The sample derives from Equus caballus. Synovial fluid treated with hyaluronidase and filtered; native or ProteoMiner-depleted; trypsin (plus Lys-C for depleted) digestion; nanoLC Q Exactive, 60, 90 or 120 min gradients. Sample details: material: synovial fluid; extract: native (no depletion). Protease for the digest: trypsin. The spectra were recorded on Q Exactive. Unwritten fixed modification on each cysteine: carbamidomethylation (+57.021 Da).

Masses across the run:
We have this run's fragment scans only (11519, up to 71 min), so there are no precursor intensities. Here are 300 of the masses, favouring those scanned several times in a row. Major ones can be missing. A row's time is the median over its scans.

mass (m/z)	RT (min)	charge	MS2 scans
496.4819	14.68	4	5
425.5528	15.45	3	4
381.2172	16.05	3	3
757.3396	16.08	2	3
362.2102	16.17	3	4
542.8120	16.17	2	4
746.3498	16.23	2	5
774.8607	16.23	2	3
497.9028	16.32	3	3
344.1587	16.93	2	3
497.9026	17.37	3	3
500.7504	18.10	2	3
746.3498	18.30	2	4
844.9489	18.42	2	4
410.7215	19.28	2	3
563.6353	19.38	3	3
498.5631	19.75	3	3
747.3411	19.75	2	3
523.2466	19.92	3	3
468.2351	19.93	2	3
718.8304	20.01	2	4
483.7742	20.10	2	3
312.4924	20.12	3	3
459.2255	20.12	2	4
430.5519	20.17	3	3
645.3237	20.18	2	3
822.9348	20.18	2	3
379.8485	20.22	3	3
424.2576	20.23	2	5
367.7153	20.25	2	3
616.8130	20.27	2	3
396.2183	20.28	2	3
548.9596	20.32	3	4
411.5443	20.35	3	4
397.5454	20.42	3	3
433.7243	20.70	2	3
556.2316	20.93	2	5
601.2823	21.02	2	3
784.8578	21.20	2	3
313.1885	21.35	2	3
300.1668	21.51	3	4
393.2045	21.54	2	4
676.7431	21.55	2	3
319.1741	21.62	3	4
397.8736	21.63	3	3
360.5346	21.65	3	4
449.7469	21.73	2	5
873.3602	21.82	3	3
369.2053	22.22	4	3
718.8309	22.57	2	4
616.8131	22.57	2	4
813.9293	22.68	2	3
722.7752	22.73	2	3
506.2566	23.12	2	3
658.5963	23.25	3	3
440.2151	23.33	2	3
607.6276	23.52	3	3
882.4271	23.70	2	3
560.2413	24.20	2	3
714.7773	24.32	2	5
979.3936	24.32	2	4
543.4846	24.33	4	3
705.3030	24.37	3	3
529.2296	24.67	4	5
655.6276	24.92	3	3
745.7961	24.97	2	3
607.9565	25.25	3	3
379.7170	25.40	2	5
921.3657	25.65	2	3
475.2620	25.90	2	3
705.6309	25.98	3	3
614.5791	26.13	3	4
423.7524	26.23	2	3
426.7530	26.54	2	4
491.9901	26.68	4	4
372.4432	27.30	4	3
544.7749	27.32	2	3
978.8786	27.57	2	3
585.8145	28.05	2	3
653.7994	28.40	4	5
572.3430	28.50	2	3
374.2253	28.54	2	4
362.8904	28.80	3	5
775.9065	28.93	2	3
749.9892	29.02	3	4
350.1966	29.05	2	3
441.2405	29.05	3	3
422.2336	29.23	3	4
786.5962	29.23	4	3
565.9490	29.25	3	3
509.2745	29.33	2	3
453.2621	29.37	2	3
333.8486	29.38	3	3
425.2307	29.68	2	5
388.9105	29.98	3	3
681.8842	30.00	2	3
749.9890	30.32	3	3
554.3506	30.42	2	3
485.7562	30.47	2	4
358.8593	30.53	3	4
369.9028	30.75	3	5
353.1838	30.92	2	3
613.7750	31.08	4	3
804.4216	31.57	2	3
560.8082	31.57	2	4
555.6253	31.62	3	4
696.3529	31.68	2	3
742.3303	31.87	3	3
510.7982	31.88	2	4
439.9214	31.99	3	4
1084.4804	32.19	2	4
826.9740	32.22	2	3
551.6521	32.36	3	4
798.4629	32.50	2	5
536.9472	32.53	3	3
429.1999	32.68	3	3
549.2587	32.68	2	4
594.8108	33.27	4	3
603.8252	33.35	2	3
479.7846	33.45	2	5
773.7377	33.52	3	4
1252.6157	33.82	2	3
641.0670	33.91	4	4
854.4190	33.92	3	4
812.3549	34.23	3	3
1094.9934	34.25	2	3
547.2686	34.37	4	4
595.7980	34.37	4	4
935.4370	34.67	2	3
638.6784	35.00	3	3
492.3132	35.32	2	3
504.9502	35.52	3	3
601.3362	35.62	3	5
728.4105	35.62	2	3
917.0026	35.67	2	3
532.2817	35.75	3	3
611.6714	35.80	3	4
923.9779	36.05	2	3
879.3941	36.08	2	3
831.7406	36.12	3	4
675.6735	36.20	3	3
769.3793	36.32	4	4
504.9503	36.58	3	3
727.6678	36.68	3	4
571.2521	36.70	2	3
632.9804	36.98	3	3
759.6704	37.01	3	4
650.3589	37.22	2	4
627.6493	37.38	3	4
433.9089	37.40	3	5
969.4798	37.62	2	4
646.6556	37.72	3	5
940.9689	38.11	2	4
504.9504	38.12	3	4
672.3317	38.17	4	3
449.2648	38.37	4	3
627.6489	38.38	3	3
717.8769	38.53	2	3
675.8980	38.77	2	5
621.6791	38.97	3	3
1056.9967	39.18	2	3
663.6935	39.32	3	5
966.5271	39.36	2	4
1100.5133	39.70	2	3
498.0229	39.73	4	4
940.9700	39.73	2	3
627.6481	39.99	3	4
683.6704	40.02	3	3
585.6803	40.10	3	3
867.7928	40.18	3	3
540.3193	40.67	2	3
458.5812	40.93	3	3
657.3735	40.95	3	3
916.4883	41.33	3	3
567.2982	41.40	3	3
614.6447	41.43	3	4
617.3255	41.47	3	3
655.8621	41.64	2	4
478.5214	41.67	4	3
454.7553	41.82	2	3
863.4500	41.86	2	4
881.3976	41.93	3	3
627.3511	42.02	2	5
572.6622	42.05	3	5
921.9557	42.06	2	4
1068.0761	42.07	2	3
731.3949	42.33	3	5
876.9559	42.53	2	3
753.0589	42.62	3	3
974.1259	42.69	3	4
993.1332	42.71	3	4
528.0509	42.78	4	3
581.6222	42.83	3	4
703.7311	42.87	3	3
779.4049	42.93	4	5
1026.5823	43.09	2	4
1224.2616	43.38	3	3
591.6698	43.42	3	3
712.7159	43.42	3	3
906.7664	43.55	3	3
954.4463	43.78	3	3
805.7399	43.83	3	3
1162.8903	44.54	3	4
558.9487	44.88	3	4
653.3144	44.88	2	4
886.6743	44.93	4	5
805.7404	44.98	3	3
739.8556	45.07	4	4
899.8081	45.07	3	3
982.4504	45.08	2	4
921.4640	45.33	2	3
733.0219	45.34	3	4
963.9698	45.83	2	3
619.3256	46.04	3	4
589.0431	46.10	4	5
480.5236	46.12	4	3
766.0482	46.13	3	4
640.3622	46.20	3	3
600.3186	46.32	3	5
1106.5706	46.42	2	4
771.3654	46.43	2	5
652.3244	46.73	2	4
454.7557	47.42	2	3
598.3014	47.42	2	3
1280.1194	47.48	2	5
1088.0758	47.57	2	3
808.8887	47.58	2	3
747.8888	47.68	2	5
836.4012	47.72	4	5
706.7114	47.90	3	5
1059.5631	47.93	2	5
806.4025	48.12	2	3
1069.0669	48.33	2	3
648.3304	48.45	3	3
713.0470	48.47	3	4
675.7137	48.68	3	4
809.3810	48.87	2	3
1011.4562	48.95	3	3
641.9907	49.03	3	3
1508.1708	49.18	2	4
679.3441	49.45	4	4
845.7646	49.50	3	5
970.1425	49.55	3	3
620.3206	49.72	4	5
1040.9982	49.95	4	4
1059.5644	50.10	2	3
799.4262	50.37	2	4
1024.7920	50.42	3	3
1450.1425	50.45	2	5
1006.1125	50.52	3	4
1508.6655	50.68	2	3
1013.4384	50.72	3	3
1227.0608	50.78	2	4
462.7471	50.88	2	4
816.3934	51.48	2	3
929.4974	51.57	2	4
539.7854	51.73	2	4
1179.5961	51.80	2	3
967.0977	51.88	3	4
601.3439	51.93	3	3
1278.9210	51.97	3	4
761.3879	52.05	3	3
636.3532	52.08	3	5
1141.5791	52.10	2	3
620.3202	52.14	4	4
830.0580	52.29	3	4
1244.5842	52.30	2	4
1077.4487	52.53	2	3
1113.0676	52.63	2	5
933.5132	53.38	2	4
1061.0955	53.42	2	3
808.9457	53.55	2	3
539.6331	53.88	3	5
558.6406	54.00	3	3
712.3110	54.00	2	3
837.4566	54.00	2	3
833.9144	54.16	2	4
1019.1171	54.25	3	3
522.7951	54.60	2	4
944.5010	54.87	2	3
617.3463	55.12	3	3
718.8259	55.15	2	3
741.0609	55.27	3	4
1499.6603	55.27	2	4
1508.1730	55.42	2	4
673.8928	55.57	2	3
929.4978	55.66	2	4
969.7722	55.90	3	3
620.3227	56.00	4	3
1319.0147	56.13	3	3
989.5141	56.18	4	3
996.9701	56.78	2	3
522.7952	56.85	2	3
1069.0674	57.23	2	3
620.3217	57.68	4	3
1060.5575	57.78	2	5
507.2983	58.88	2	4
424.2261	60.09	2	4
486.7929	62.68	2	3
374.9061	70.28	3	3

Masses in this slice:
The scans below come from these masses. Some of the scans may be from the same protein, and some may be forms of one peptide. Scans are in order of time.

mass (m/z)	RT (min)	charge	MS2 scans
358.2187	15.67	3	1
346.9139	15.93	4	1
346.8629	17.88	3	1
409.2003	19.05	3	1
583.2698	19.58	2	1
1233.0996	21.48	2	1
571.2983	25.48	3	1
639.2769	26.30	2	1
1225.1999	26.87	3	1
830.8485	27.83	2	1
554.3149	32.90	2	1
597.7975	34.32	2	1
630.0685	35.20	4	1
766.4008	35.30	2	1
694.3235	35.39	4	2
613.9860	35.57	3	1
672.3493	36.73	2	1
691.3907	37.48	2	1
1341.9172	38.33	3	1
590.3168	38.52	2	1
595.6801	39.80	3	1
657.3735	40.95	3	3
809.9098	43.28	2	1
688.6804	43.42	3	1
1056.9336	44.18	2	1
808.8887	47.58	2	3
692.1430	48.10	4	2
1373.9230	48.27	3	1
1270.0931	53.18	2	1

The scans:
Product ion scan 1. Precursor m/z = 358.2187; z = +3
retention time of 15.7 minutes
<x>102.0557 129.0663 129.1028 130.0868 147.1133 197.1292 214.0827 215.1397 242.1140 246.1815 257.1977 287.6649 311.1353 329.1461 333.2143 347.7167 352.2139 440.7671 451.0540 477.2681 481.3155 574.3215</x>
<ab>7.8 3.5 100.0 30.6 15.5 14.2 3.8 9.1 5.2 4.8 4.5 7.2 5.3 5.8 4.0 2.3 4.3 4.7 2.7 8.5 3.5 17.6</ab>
Annotation: y1 at 147.1133; y2 at 246.1815; y3 at 333.2143; y5 at 477.2681; y6 at 574.3215; y6^2+ at 287.6649; y1-H2O at 129.1028; y1-NH3 at 130.0868; b4-H2O at 481.3155; a1 at 102.0557; a2 at 215.1397; p-H2O^3+ at 352.2139; PGS internal at 242.1140; KK internal at 257.1977; PGSS internal at 329.1461
Assignment: ELKKPGSSVK
Match confidence: 0.99
Protein: Ig-like domain-containing protein (A0A3Q2H306)

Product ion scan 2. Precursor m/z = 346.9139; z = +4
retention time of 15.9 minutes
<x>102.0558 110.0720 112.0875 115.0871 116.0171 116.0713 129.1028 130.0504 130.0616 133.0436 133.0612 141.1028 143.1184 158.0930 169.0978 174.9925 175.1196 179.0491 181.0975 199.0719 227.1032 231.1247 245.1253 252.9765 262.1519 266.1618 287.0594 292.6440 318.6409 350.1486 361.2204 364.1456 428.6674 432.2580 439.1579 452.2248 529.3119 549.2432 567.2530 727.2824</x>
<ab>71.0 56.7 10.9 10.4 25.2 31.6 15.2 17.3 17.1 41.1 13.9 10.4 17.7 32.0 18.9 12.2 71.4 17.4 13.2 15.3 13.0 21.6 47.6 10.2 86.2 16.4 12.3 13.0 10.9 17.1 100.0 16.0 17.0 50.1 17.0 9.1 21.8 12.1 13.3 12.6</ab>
Annotation: y1 at 175.1196; y2 at 262.1519; y3 at 361.2204; y4 at 432.2580; y5 at 529.3119; b2 at 266.1618; b4 at 452.2248; b5 at 567.2530; b6 at 727.2824; b6^2+ at 364.1456; b7^2+ at 428.6674; y1-NH3 at 158.0930; y2-NH3 at 245.1253; b5-H2O at 549.2432; PA-CO internal at 141.1028; PA internal at 169.0978; EP internal at 227.1032; HGED internal at 439.1579; immonium E at 102.0558; immonium H at 110.0720; immonium R-NH3 at 112.0875; immonium C(cam) at 133.0436
Assignment: KHGEDCEPAVSR
Match confidence: 0.99
Protein: Histidine-rich glycoprotein (hrg, A0A915VF08)

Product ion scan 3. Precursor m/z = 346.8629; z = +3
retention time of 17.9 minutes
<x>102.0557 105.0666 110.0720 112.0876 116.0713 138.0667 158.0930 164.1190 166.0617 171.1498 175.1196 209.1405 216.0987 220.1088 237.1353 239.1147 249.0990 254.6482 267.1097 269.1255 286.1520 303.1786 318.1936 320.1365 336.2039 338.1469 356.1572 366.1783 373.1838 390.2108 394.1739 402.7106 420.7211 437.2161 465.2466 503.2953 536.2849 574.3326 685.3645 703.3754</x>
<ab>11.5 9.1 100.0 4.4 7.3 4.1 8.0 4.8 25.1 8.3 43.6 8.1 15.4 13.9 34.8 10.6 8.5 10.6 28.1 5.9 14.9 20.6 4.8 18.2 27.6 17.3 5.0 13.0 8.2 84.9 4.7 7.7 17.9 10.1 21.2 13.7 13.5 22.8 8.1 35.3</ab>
Annotation: y1 at 175.1196; y2 at 303.1786; y3 at 390.2108; y4 at 503.2953; y5 at 574.3326; y6 at 703.3754; y7^2+ at 420.7211; b3 at 336.2039; b4 at 465.2466; b5 at 536.2849; y1-NH3 at 158.0930; y2-NH3 at 286.1520; y3-NH3 at 373.1838; y6-H2O at 685.3645; b3-H2O at 318.1936; a2 at 171.1498; VH-CO internal at 209.1405; SQ internal at 216.0987; VH internal at 237.1353; HE-CO internal at 239.1147; HE-H2O internal at 249.0990; HE internal at 267.1097; HEA-H2O internal at 320.1365; HEA internal at 338.1469; VHE internal at 366.1783; VHEA internal at 437.2161; immonium E at 102.0557; immonium H at 110.0720; immonium R-NH3 at 112.0876
Assignment: VVHEALSQR
Match confidence: 0.99
Protein: Immunoglobulin heavy constant epsilon (IGHE, A0A9L0S2W4)

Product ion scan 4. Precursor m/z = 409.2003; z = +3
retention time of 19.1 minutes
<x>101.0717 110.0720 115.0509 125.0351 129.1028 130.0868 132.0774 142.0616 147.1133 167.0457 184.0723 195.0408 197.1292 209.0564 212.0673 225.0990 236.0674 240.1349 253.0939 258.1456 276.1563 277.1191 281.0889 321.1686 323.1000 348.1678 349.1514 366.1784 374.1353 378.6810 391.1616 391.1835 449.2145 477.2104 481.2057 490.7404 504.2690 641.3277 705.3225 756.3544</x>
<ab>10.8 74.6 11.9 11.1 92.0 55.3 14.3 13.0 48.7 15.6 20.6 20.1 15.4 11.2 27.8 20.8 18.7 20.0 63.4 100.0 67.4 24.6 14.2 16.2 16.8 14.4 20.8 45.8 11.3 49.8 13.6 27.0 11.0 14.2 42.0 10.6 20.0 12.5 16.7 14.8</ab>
Annotation: y1 at 147.1133; y2 at 276.1563; y3 at 391.1835; y4 at 504.2690; y5 at 641.3277; y5^2+ at 321.1686; y6 at 756.3544; y6^2+ at 378.6810; y1-H2O at 129.1028; y1-NH3 at 130.0868; y2-H2O at 258.1456; y8-NH3^2+ at 490.7404; b2-NH3 at 212.0673; DH-CO internal at 225.0990; DH internal at 253.0939; IDH internal at 366.1784; DHID internal at 481.2057; immonium Q at 101.0717; immonium H at 110.0720
Assignment: NNQIDHIDEK
Match confidence: 0.99
Protein: Lumican (LUM, A0A9L0T021)

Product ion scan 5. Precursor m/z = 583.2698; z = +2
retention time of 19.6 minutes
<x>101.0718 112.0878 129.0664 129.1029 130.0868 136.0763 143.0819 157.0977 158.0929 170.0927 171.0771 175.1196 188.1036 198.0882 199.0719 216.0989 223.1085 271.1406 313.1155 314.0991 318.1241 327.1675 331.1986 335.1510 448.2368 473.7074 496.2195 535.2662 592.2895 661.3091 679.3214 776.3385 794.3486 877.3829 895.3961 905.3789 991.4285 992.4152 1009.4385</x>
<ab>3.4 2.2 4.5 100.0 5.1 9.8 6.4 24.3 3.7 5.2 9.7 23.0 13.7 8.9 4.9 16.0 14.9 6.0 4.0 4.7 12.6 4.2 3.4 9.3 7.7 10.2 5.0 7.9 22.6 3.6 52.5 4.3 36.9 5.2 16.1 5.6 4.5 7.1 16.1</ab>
Annotation: y1 at 175.1196; y2 at 335.1510; y3 at 448.2368; y4 at 535.2662; y5 at 592.2895; y6 at 679.3214; y7 at 794.3486; y8 at 895.3961; y9 at 1009.4385; b2 at 157.0977; b3 at 271.1406; y1-NH3 at 158.0929; y2-NH3 at 318.1241; y6-H2O at 661.3091; y7-H2O at 776.3385; y8-H2O at 877.3829; y9-NH3 at 992.4152; y9-H2O^2+ at 496.2195; a2 at 129.1029; NT-CO internal at 188.1036; NT-H2O internal at 198.0882; NT internal at 216.0989; immonium R-NH3 at 112.0878
Assignment: GVNTDSGSICR
Match confidence: 0.99
Protein: Xaa-Pro dipeptidase (PEPD, A0A9L0TT35)

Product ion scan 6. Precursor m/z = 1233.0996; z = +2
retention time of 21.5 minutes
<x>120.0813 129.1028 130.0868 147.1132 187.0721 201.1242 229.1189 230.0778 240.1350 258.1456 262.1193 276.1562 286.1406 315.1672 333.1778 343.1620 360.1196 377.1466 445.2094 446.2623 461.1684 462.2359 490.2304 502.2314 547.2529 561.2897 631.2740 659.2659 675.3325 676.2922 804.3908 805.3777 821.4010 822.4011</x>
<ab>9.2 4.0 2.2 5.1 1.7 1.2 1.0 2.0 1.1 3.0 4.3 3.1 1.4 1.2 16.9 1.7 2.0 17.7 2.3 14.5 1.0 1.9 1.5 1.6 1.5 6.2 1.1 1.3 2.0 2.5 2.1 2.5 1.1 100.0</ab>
Annotation: y1 at 147.1132; y2 at 276.1562; y4 at 446.2623; y5 at 561.2897; y1-H2O at 129.1028; y1-NH3 at 130.0868; y2-H2O at 258.1456
Assignment: EHITTLCPSVRRMEGHDGIEK
Match confidence: 0.30

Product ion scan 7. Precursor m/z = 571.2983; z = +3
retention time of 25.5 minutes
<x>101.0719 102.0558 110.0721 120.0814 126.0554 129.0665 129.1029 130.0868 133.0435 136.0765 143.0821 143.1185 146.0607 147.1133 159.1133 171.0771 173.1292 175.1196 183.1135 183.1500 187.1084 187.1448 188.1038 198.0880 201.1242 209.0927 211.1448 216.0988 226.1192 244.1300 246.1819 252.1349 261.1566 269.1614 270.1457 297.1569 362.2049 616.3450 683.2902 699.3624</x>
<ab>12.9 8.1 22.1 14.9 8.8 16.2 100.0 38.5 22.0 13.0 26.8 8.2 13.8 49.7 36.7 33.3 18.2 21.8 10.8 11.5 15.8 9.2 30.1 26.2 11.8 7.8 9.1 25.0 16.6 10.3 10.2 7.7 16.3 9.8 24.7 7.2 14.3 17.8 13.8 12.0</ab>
Annotation: -
Assignment: no peptide assigned

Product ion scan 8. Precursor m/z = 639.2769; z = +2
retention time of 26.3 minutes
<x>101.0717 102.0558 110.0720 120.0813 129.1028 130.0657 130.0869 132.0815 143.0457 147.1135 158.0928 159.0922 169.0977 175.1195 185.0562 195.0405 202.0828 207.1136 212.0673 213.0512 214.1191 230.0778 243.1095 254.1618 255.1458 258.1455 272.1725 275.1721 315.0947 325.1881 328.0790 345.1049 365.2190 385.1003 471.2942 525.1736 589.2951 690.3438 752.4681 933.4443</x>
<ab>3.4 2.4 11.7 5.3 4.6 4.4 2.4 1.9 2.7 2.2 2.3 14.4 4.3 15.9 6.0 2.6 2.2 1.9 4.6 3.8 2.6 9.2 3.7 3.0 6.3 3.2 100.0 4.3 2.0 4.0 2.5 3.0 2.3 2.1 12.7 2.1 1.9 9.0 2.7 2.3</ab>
Annotation: y1 at 175.1195; y2 at 272.1725; y5 at 589.2951; y6 at 690.3438; y8 at 933.4443; b2 at 230.0778; b3 at 345.1049; y1-NH3 at 158.0928; y2-H2O at 254.1618; y2-NH3 at 255.1458; b2-H2O at 212.0673; b2-NH3 at 213.0512; b3-NH3 at 328.0790; b4-NH3 at 385.1003; a2 at 202.0828; immonium W at 159.0922
Assignment: DNDGWTTTDPR
Match confidence: 0.99
Protein: Fibrinogen beta chain (FGB, F6PH38)

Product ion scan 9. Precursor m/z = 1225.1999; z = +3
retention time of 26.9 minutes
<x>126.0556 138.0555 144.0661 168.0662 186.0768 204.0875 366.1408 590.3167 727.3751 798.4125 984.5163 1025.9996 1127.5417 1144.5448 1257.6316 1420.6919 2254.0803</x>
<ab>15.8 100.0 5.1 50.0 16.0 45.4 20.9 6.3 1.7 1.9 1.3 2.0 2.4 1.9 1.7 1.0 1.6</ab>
Annotation: y6 at 590.3167; y7 at 727.3751; y8 at 798.4125; y10 at 984.5163; y11 at 1144.5448; y12 at 1257.6316; y13 at 1420.6919; oxonium HexNAc fragment at 138.0555; oxonium HexNAc fragment at 144.0661; oxonium HexNAc-2H2O at 168.0662; oxonium HexNAc-H2O at 186.0768; oxonium HexNAc at 204.0875; oxonium HexHexNAc at 366.1408; Y0^2+ at 1025.9996; Y1^2+ at 1127.5417; Y1 at 2254.0803
Assignment: SSLN[Glycan:HexNAc4Hex5]QTYICSVAHPASSTK
Match confidence: 0.90
Protein: Immunoglobulin heavy constant mu (IGHM, H9GZQ9)

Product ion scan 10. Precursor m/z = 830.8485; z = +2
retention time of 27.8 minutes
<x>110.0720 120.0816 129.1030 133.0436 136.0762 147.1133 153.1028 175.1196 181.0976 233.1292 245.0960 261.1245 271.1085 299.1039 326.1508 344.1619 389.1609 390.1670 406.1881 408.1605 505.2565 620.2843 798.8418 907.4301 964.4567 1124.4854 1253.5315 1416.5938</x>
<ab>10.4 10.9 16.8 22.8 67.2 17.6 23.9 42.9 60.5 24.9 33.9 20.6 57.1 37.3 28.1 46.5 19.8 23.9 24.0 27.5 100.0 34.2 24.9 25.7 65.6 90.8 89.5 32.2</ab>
Annotation: y1 at 175.1196; y3 at 406.1881; y4 at 505.2565; y5 at 620.2843; y8 at 907.4301; y9 at 964.4567; y10 at 1124.4854; y11 at 1253.5315; y12 at 1416.5938; b2 at 245.0960; b3 at 408.1605; y3-NH3 at 389.1609; b2-CH4SO at 181.0976; b3-CH4SO at 344.1619; p-CH4SO^2+ at 798.8418; PY-CO internal at 233.1292; PY internal at 261.1245; PYE internal at 390.1670; immonium C(cam) at 133.0436; immonium Y at 136.0762
Assignment: M[Oxidation]PYECGSSLDVCAR
Match confidence: 0.99
Protein: Complement component C7 (C7, A0A9L0TLN0)

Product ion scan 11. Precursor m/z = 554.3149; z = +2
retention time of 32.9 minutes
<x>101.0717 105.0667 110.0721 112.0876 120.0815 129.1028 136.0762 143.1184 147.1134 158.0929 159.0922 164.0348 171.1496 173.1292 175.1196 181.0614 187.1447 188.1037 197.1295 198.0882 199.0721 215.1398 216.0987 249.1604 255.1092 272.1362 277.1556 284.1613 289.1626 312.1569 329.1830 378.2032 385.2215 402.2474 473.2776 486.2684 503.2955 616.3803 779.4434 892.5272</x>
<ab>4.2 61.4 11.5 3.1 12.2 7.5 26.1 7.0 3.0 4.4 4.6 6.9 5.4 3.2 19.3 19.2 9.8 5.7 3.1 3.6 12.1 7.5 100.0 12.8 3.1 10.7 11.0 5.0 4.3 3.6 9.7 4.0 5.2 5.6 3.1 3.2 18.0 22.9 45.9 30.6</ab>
Annotation: y1 at 175.1196; y2 at 289.1626; y3 at 402.2474; y4 at 503.2955; y5 at 616.3803; y6 at 779.4434; y7 at 892.5272; b2 at 216.0987; b3 at 329.1830; y1-NH3 at 158.0929; y2-NH3 at 272.1362; y3-NH3 at 385.2215; y4-NH3 at 486.2684; b2-H2O at 198.0882; b2-NH3 at 199.0721; b3-NH3 at 312.1569; a2 at 188.1037; LT-CO internal at 187.1447; LT-H2O internal at 197.1295; LT internal at 215.1398; IY-CO internal at 249.1604; IY internal at 277.1556; YLT internal at 378.2032; immonium Q at 101.0717; immonium R-NH3 at 112.0876; immonium Y at 136.0762
Assignment: SQIYLTLNR
Match confidence: 0.99
Protein: a variant or close relative of Immunoglobulin heavy constant mu (IGHM, H9GZQ9)

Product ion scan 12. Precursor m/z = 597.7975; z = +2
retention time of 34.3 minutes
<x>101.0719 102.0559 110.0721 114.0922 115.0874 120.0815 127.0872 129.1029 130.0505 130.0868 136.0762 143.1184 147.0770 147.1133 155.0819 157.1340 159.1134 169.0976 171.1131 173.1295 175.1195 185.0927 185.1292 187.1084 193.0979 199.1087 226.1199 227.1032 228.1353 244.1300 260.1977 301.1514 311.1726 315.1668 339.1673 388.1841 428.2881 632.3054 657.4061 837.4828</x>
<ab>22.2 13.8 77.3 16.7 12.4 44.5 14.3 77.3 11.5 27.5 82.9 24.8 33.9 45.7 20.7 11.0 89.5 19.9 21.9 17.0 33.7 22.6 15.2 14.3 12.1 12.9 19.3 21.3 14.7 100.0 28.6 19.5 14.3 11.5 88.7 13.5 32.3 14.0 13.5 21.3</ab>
Annotation: y1 at 147.0770; y3 at 301.1514; y4 at 388.1841; y6 at 632.3054; b2 at 244.1300; b3 at 315.1668; y1-NH3 at 130.0505; b2-H2O at 226.1199; b2-NH3 at 227.1032; immonium Q at 101.0719; immonium F at 120.0815
Assignment: DKAFTPFSGPQ
Match confidence: 0.99
Protein: Xaa-Pro dipeptidase (PEPD, A0A9L0TT35)

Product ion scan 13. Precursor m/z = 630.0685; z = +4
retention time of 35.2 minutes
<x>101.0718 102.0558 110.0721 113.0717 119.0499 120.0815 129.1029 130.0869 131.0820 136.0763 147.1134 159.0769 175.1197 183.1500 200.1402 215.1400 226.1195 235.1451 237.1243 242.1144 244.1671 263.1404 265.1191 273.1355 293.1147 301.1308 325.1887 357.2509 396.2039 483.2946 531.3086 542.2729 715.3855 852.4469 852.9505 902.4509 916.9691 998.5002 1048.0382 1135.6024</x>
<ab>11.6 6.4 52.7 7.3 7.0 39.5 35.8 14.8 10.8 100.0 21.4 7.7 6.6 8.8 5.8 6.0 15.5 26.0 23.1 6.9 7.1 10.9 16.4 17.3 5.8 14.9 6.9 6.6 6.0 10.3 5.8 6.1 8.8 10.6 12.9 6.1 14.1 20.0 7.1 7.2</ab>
Annotation: y1 at 147.1134; y2 at 244.1671; y4 at 531.3086; y10 at 1135.6024; y14^2+ at 852.4469; y15^2+ at 916.9691; y16^2+ at 998.5002; y17^2+ at 1048.0382; b2 at 159.0769; y1-H2O at 129.1029; y1-NH3 at 130.0869; b3-H2O at 242.1144; a2 at 131.0820; YV-CO internal at 235.1451; TY-CO internal at 237.1243; YV internal at 263.1404; TY internal at 265.1191; YE internal at 293.1147; immonium Q at 101.0718; immonium E at 102.0558; immonium H at 110.0721; immonium F at 120.0815; immonium Y at 136.0763; y14^2+ isotope at 852.9505
Assignment: ASTYVYEFQHRPSFSSVMRPK
Match confidence: 0.90
Protein: Carboxylic ester hydrolase (LOC100050685, A0A9L0SFT5)

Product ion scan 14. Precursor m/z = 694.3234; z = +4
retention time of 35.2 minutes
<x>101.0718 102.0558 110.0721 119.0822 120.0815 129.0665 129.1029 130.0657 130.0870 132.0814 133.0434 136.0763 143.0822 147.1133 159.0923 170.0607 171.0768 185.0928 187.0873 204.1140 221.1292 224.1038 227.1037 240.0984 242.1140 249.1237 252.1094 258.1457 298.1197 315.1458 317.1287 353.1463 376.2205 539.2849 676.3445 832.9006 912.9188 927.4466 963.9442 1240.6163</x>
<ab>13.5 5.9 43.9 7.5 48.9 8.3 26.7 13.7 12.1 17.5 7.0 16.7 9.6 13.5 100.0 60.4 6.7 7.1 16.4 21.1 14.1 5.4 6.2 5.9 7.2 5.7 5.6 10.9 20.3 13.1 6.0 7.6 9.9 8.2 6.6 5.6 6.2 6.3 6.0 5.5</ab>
Annotation: y1 at 147.1133; y3 at 376.2205; y4 at 539.2849; y5 at 676.3445; y7 at 927.4466; y10 at 1240.6163; y14^2+ at 832.9006; y15^2+ at 912.9188; b2 at 315.1458; y1-H2O at 129.1029; y1-NH3 at 130.0870; y2-NH3 at 258.1457; b2-NH3 at 298.1197; TF-CO internal at 221.1292; TF internal at 249.1237; HN internal at 252.1094; CGV internal at 317.1287; immonium Q at 101.0718; immonium E at 102.0558; immonium H at 110.0721; immonium F at 120.0815; immonium C(cam) at 133.0434; immonium Y at 136.0763; immonium W at 159.0923
Assignment: WQQGTTFTCGVMHEALHNHYTQK
Match confidence: 0.90
Protein: a variant or close relative of Immunoglobulin heavy constant mu (IGHM, A0A3Q2I9S7)

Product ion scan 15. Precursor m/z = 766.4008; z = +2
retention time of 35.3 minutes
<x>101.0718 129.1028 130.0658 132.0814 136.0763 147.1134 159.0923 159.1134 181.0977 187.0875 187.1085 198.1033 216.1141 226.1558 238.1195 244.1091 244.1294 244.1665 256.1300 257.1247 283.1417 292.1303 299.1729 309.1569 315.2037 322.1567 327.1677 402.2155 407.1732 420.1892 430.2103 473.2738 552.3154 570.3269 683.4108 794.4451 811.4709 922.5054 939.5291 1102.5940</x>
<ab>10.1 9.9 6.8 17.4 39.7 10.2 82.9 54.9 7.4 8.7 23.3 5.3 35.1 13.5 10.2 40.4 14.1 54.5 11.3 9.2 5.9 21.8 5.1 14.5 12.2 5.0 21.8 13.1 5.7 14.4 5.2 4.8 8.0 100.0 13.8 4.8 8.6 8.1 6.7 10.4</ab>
Annotation: y1 at 147.1134; y2 at 244.1665; y3 at 315.2037; y5 at 473.2738; y6 at 570.3269; y7 at 683.4108; y8 at 811.4709; y9 at 939.5291; y10 at 1102.5940; b2 at 187.1085; b3 at 244.1294; b4 at 430.2103; y1-H2O at 129.1028; y2-H2O at 226.1558; y6-H2O at 552.3154; y8-NH3 at 794.4451; y9-NH3 at 922.5054; a2 at 159.1134; a4 at 402.2155; GW-CO internal at 216.1141; PGT-H2O internal at 238.1195; GW internal at 244.1091; PGT internal at 256.1300; QQ internal at 257.1247; YQ internal at 292.1303; PGTA internal at 327.1677; GWY internal at 407.1732; YQQ internal at 420.1892; immonium Q at 101.0718; immonium Y at 136.0763; immonium W at 159.0923
Assignment: SVGWYQQIPGTAPK
Match confidence: 0.99
Protein: a variant or close relative of Immmunoglobulin lambda light chain variable region (IGL, A0A0A1E6K4)

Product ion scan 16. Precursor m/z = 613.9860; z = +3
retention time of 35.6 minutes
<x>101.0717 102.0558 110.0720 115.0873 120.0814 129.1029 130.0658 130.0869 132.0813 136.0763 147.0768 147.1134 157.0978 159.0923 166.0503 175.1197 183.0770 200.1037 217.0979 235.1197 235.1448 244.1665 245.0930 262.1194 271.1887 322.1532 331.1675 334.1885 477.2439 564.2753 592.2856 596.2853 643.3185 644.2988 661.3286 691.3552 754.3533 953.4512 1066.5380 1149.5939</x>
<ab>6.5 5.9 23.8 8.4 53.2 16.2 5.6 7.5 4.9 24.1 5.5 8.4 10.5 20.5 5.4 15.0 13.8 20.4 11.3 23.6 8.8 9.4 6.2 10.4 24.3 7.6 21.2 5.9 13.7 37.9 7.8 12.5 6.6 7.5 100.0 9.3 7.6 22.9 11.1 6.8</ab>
Annotation: y1 at 175.1197; y4 at 477.2439; y5 at 564.2753; y6 at 661.3286; y6^2+ at 331.1675; y10 at 1149.5939; b2 at 200.1037; b6 at 592.2856; b7 at 691.3552; b9 at 953.4512; b10 at 1066.5380; y6-H2O at 643.3185; y6-NH3 at 644.2988; b2-NH3 at 183.0770; PH internal at 235.1197; SPH internal at 322.1532; PHV internal at 334.1885; PHVFD internal at 596.2853; immonium Q at 101.0717; immonium H at 110.0720; immonium F at 120.0814
Assignment: AQASPHVFDLLPSSSQR
Match confidence: 0.99
Protein: Thrombospondin-4 (THBS4, F7E0P3)

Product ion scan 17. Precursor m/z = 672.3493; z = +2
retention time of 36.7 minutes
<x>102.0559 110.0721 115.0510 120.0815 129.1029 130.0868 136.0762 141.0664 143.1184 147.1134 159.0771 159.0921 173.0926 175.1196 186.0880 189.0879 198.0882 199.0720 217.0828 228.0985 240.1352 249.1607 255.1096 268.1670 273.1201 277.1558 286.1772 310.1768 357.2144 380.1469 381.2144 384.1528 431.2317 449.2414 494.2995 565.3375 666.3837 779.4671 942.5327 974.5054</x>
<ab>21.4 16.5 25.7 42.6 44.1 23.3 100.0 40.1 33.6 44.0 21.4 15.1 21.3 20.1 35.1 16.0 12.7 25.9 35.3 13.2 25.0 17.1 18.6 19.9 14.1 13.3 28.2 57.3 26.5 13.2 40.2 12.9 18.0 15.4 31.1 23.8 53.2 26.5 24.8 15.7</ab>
Annotation: y1 at 147.1134; y2 at 310.1768; y3 at 381.2144; y4 at 494.2995; y5 at 565.3375; y6 at 666.3837; y7 at 779.4671; y8 at 942.5327; b2 at 115.0510; b3 at 186.0880; b4 at 273.1201; y1-H2O at 129.1029; y1-NH3 at 130.0868; b4-H2O at 255.1096; b5-H2O at 384.1528; AS-H2O internal at 141.0664; AS internal at 159.0771; TA internal at 173.0926; SE-CO internal at 189.0879; SE-H2O internal at 199.0720; SE internal at 217.0828; YI-CO internal at 249.1607; ITA-H2O internal at 268.1670; YI internal at 277.1558; ITA internal at 286.1772; TALA internal at 357.2144; SEY internal at 380.1469; YITA internal at 449.2414; immonium E at 102.0559; immonium Y at 136.0762
Assignment: GGASEYITALAYK
Match confidence: 0.99
Protein: Complement component C8 beta chain (C8B, A0A3Q2LBD1)

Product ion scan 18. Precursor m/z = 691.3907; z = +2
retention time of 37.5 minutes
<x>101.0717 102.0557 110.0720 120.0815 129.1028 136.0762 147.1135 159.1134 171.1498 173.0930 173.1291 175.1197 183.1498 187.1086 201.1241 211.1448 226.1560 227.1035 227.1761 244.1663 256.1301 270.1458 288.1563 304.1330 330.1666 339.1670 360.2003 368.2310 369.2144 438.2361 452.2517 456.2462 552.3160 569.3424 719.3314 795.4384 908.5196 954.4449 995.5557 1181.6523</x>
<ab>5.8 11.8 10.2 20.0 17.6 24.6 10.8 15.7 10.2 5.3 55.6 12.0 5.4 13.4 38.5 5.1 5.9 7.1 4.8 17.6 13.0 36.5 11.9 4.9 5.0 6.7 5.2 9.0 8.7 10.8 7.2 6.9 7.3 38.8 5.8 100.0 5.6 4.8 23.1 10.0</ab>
Annotation: y1 at 175.1197; y5 at 569.3424; y7 at 795.4384; y8 at 908.5196; y9 at 995.5557; y11 at 1181.6523; b2 at 201.1241; b3 at 288.1563; y3-NH3 at 368.2310; y5-NH3 at 552.3160; b3-H2O at 270.1458; b4-H2O at 369.2144; b5-H2O at 456.2462; a2 at 173.1291; SV-CO internal at 159.1134; IP-CO internal at 183.1498; SV internal at 187.1086; IP internal at 211.1448; PE internal at 227.1035; immonium E at 102.0557
Assignment: SLSVSIPEPSPLR
Match confidence: 0.99
Protein: Aggrecan core protein (ACAN, F7C3C6)

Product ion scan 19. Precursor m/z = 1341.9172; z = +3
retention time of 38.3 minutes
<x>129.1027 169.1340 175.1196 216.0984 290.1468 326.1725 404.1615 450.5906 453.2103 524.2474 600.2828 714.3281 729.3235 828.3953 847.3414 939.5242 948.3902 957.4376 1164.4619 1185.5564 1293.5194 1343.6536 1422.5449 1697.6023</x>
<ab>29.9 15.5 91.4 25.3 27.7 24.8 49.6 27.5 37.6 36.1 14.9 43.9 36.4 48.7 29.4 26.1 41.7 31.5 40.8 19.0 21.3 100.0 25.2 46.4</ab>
Annotation: y1 at 175.1196; y2 at 290.1468; y3 at 453.2103; y4 at 524.2474; y6 at 847.3414; y7 at 948.3902; y9 at 1164.4619; y10 at 1293.5194; y11 at 1422.5449; y13 at 1697.6023; b3 at 404.1615; b5 at 600.2828; b6 at 729.3235; b7 at 828.3953; b8 at 957.4376; b10 at 1185.5564; b12^2+ at 714.3281; SQ internal at 216.0984; PVE internal at 326.1725
Assignment: KCDPVEVELDNQVVTASQSNICDEESETCYAYDR
Match confidence: 0.99
Protein: Joining chain of multimeric IgA and IgM (A0A9L0RV55)

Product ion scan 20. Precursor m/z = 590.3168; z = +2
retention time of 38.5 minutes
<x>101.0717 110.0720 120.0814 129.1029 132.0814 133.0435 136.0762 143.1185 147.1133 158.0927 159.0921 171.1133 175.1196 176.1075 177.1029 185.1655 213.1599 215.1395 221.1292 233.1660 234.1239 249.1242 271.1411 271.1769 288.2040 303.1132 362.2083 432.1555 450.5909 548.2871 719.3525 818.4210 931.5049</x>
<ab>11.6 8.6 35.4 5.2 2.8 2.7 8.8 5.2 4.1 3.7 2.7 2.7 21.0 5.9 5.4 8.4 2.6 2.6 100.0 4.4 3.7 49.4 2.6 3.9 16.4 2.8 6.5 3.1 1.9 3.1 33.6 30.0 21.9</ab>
Annotation: y1 at 175.1196; y2 at 288.2040; y4 at 548.2871; y6 at 719.3525; y7 at 818.4210; y8 at 931.5049; b2 at 249.1242; b3 at 362.2083; y1-NH3 at 158.0927; y2-NH3 at 271.1769; a2 at 221.1292; LV-CO internal at 185.1655; LV internal at 213.1599; VGN internal at 271.1411; GNM internal at 303.1132; GNME internal at 432.1555; immonium F at 120.0814
Assignment: TFLVGNMEIR
Match confidence: 0.99
Protein: Cartilage intermediate layer protein (CILP, F7C2J3)

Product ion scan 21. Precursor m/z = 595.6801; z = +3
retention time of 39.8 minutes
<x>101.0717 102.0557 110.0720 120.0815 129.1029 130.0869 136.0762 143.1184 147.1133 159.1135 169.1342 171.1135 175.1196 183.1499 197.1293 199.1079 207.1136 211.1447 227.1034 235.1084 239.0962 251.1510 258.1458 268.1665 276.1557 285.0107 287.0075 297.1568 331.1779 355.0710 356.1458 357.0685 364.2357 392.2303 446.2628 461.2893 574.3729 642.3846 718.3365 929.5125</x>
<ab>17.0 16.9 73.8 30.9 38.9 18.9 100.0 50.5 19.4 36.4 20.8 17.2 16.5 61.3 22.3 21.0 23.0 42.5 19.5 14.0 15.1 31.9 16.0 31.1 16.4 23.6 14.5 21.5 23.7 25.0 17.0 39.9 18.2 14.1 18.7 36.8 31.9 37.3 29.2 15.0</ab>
Annotation: y1 at 147.1133; y2 at 276.1557; y4 at 446.2628; y6 at 642.3846; b2 at 211.1447; b4 at 461.2893; b5 at 574.3729; b8 at 929.5125; y1-H2O at 129.1029; y1-NH3 at 130.0869; y2-H2O at 258.1458; a2 at 183.1499; PVA internal at 268.1665; PEE internal at 356.1458; ILH internal at 364.2357; immonium E at 102.0557; immonium H at 110.0720
Assignment: PILHIPEELTPVAVEK
Match confidence: 0.99
Protein: Carboxylic ester hydrolase (LOC100050685, A0A9L0SFT5)

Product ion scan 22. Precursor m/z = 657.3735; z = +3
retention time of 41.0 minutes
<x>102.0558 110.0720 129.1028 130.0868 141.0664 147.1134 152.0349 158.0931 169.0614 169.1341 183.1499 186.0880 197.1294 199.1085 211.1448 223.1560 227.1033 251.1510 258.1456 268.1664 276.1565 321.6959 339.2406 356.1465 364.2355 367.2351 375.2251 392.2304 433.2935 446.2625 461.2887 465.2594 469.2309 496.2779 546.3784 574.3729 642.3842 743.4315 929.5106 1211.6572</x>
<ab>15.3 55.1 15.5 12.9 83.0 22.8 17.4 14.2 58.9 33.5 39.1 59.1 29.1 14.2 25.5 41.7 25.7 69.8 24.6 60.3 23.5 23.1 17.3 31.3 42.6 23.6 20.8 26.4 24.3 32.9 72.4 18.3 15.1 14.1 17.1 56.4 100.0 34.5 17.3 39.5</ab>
Compared with scan 21, this peptide measures about 185.08 Da heavier. Shared peaks include that scan's y1, y2, y4 and y6.
Annotation: y1 at 147.1134; y2 at 276.1565; y3 at 375.2251; y4 at 446.2625; y6 at 642.3842; y6^2+ at 321.6959; y7 at 743.4315; y11 at 1211.6572; b2 at 186.0880; y1-H2O at 129.1028; y1-NH3 at 130.0868; y2-H2O at 258.1456; b2-NH3 at 169.0614; a2 at 158.0931; PVA internal at 268.1664; PEE internal at 356.1465; ILH internal at 364.2355; PVAV internal at 367.2351; PILH internal at 461.2887; IPEE internal at 469.2309; PVAVE internal at 496.2779; PILHI internal at 574.3729; immonium E at 102.0558; immonium H at 110.0720
Assignment: ANPILHIPEELTPVAVEK
Match confidence: 0.90
Protein: Carboxylic ester hydrolase (LOC100050685, A0A9L0SFT5)

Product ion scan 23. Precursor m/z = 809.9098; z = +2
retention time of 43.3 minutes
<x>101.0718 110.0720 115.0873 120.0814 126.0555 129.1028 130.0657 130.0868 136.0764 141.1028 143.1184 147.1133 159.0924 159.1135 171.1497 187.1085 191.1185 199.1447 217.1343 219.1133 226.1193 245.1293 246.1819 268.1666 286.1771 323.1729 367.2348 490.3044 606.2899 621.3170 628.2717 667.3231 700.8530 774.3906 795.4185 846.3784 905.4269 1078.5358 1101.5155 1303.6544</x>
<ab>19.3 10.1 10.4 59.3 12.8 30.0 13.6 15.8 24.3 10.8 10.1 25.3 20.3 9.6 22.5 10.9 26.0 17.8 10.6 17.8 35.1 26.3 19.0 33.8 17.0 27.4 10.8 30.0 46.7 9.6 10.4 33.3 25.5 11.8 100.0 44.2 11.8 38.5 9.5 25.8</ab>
Annotation: y1 at 147.1133; y2 at 246.1819; y4 at 490.3044; y9 at 1078.5358; y11 at 1303.6544; y12^2+ at 700.8530; b2 at 219.1133; b8 at 846.3784; y1-H2O at 129.1028; y1-NH3 at 130.0868; a2 at 191.1185; PPQ internal at 323.1729; PPQPAD[Cation:Na] internal at 628.2717; immonium Q at 101.0718; immonium F at 120.0814; immonium W at 159.0924
Assignment: FAPPQPADPWPFVK + a sodium ion in place of a proton (+21.982 Da) (site open)
Match confidence: 0.90
Protein: Carboxylic ester hydrolase (LOC100050685, A0A9L0SFT5)

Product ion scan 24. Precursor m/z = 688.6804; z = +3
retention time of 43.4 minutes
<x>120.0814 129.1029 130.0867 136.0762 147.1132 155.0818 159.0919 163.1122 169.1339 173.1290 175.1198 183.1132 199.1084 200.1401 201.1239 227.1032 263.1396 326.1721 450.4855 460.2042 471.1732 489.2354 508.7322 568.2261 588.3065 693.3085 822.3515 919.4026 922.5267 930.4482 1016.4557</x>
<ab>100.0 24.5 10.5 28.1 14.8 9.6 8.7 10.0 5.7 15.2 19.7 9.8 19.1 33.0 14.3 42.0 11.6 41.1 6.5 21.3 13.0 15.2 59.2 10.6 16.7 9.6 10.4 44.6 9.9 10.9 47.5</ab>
Annotation: y1 at 147.1132; y6 at 693.3085; y7 at 822.3515; y8 at 919.4026; y8^2+ at 460.2042; y9 at 1016.4557; y9^2+ at 508.7322; b2 at 201.1239; y1-H2O at 129.1029; y1-NH3 at 130.0867; b2-H2O at 183.1132; a2 at 173.1290; PE-CO internal at 199.1084; PE internal at 227.1032; VY internal at 263.1396; PEV internal at 326.1721; PEED internal at 471.1732; PEVY internal at 489.2354; PPEED internal at 568.2261; PEVYV internal at 588.3065; immonium F at 120.0814; immonium Y at 136.0762
Assignment: LSPEVYVFLPPEEDQSSK
Match confidence: 0.90
Protein: Immunoglobulin heavy constant epsilon (IGHE, A0A9L0S2W4)

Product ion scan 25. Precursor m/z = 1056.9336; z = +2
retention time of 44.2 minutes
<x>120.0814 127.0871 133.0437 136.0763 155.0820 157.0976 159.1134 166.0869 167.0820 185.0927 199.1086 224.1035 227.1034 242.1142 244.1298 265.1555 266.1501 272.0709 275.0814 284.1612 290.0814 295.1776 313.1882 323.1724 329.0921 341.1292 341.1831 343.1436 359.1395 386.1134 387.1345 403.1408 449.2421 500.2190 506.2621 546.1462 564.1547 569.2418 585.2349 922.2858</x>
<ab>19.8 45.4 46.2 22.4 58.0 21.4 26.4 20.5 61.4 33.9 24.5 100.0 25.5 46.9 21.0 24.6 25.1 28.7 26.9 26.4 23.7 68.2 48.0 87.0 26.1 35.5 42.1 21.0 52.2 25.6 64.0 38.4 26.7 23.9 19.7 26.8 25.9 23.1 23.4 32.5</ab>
Annotation: y1 at 166.0869; y2 at 265.1555; y4 at 449.2421; y5 at 506.2621; b2 at 290.0814; b5 at 564.1547; b8 at 922.2858; b2-H2O at 272.0709; b3-H2O at 329.0921; b4-H2O at 386.1134; b5-H2O at 546.1462; GPS-H2O internal at 224.1035; GPS internal at 242.1142; SVG internal at 244.1298; PSV-H2O internal at 266.1501; CGG internal at 275.0814; PSV internal at 284.1612; CPT-H2O internal at 341.1292; SVGP internal at 341.1831; CPT internal at 359.1395; CPE internal at 387.1345; PECL internal at 500.2190; PTCPE internal at 585.2349; immonium F at 120.0814; immonium C(cam) at 133.0437
Assignment: ECGGCPTCPECLSVGPSVF
Match confidence: 0.90
Protein: Ig-like domain-containing protein (H9GZT5)

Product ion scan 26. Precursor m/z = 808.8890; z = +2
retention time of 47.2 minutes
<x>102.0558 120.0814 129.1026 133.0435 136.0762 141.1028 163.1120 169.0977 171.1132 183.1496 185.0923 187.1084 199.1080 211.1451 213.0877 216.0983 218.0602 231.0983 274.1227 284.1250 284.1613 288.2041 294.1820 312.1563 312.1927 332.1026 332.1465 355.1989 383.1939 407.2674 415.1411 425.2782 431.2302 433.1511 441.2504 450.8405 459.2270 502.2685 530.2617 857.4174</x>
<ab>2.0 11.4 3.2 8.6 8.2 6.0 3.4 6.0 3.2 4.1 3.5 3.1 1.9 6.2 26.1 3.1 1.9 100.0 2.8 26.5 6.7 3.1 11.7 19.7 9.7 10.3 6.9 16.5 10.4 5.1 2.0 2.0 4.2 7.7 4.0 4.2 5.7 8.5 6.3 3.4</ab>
Annotation: y2 at 231.0983; y3 at 332.1465; b2 at 169.0977; b3 at 284.1250; b4 at 383.1939; b5 at 530.2617; y2-H2O at 213.0877; a2 at 141.1028; a4 at 355.1989; a5 at 502.2685; TP-CO internal at 171.1132; PL-CO internal at 183.1496; TP internal at 199.1080; PL internal at 211.1451; NT internal at 216.0983; CG internal at 218.0602; IC internal at 274.1227; PLT-H2O internal at 294.1820; PDV internal at 312.1563; PLT internal at 312.1927; CGN internal at 332.1026; PLTI internal at 425.2782; CGNT internal at 433.1511; PDVF internal at 459.2270; immonium F at 120.0814; immonium C(cam) at 133.0435
Assignment: APDVFPLTICGNTPD
Match confidence: 0.90
Protein: Immunoglobulin heavy constant mu (IGHM, H9GZQ9)

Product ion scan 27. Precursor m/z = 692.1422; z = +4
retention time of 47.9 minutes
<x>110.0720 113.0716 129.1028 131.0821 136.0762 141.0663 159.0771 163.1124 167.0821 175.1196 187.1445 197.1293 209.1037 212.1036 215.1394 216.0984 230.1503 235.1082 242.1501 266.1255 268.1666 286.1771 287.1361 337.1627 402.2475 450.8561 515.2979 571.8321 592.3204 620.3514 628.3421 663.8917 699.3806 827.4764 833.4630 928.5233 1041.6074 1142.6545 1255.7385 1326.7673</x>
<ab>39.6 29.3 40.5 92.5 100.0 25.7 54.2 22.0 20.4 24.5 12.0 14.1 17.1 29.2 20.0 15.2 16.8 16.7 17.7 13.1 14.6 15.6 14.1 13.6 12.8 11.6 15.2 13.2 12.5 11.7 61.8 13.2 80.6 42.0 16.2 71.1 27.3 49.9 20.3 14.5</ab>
Annotation: y1 at 175.1196; y3 at 402.2475; y5 at 628.3421; y6 at 699.3806; y7 at 827.4764; y8 at 928.5233; y9 at 1041.6074; y10 at 1142.6545; y10^2+ at 571.8321; y11 at 1255.7385; y12 at 1326.7673; y12^2+ at 663.8917; b2 at 159.0771; b4 at 287.1361; b2-H2O at 141.0663; b3-H2O at 212.1036; a2 at 131.0821; IT-CO internal at 187.1445; IT-H2O internal at 197.1293; AH internal at 209.1037; IT internal at 215.1394; SAG internal at 216.0984; TK internal at 230.1503; AY internal at 235.1082; AGL internal at 242.1501; GAH internal at 266.1255; AIT-H2O internal at 268.1666; AIT internal at 286.1771; GAHA internal at 337.1627; immonium H at 110.0720; immonium Y at 136.0762
Assignment: ASAGLLGAHAAAITAYALTLTKAPENLR
Match confidence: 0.90
Protein: C4a anaphylatoxin (LOC100059239, A0A9L0R7H5)

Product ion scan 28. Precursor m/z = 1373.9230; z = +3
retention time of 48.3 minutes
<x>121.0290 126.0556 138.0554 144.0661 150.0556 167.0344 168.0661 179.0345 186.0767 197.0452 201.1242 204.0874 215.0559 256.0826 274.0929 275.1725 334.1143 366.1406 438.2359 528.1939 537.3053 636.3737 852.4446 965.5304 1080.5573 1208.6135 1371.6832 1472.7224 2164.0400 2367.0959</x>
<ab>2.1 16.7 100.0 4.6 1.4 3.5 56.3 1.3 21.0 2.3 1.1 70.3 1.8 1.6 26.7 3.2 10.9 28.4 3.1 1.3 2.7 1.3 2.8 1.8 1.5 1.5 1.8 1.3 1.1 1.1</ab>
Annotation: -
Assignment: unidentified

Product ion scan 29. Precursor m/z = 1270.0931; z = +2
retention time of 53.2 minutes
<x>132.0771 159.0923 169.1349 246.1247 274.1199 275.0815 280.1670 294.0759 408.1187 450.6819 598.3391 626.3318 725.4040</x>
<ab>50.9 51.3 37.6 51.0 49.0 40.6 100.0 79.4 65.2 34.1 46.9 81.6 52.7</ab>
Annotation: y2 at 294.0759; y3 at 408.1187; b6 at 626.3318; b7 at 725.4040; a2 at 169.1349; a6 at 598.3391; CL-CO internal at 246.1247; CL internal at 274.1199; NC internal at 275.0815; immonium W at 159.0923
Assignment: VPVGCLVSNYFPEPVTVSWNCD
Match confidence: 0.60
Protein: Immunoglobulin heavy constant mu (IGHM, H9GZQ9), if the peptide is right

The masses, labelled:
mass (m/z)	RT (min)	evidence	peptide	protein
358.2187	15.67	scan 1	ELKKPGSSVK	Ig-like domain-containing protein (A0A3Q2H306)
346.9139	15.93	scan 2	KHGEDCEPAVSR	hrg
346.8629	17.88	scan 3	VVHEALSQR	IGHE
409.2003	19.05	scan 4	NNQIDHIDEK	LUM
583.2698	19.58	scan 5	GVNTDSGSICR	PEPD
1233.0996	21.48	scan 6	EHITTLCPSVRRMEGHDGIEK (only a guess)	-
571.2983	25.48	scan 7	not assigned	-
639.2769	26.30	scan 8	DNDGWTTTDPR	FGB
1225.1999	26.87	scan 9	SSLN[Glycan:HexNAc4Hex5]QTYICSVAHPASSTK	IGHM
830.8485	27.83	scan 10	M[Oxidation]PYECGSSLDVCAR	Complement component C7 (A0A9L0TLN0)
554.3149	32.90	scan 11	SQIYLTLNR	a variant or close relative of IGHM
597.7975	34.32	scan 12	DKAFTPFSGPQ	PEPD
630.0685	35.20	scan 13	ASTYVYEFQHRPSFSSVMRPK	Carboxylic ester hydrolase (A0A9L0SFT5)
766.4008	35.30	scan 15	SVGWYQQIPGTAPK	a variant or close relative of IGL
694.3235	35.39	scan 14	WQQGTTFTCGVMHEALHNHYTQK	a variant or close relative of IGHM
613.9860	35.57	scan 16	AQASPHVFDLLPSSSQR	THBS4
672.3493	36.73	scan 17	GGASEYITALAYK	C8B
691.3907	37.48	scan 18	SLSVSIPEPSPLR	ACAN
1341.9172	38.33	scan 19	KCDPVEVELDNQVVTASQSNICDEESETCYAYDR	Joining chain of multimeric IgA and IgM (A0A9L0RV55)
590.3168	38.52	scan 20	TFLVGNMEIR	CILP
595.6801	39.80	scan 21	PILHIPEELTPVAVEK	Carboxylic ester hydrolase (A0A9L0SFT5)
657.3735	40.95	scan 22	ANPILHIPEELTPVAVEK	Carboxylic ester hydrolase (A0A9L0SFT5)
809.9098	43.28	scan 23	FAPPQPADPWPFVK with a sodium ion in place of a proton (+21.982 Da) (unlocalised)	Carboxylic ester hydrolase (A0A9L0SFT5)
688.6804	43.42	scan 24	LSPEVYVFLPPEEDQSSK	IGHE
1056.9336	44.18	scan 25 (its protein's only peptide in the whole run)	ECGGCPTCPECLSVGPSVF	Ig-like domain-containing protein (H9GZT5) (rests on one peptide)
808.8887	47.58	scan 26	APDVFPLTICGNTPD	IGHM
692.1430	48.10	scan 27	ASAGLLGAHAAAITAYALTLTKAPENLR	C4a anaphylatoxin (A0A9L0R7H5)
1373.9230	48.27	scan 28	not assigned	-
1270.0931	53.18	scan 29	VPVGCLVSNYFPEPVTVSWNCD (uncertain)	IGHM, if the peptide is right

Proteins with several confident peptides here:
- Scans 3 and 24: 2 peptides of Immunoglobulin heavy constant epsilon (IGHE, A0A9L0S2W4). These scans cover residues 326-343 and 414-422 of its 504 residues.
- Scans 5 and 12: 2 peptides of Xaa-Pro dipeptidase (PEPD, A0A9L0TT35). These scans cover residues 171-181 and 505-515 of its 515 residues.
- Scans 9, 11 and 26: 3 peptides of Immunoglobulin heavy constant mu (IGHM, H9GZQ9) or of its close relatives. Scan 29 may belong here too.
- Scans 13, 21, 22 and 23: 4 peptides of Carboxylic ester hydrolase (LOC100050685, A0A9L0SFT5). These scans cover residues 66-79, 371-388 and 428-448 of its 550 residues.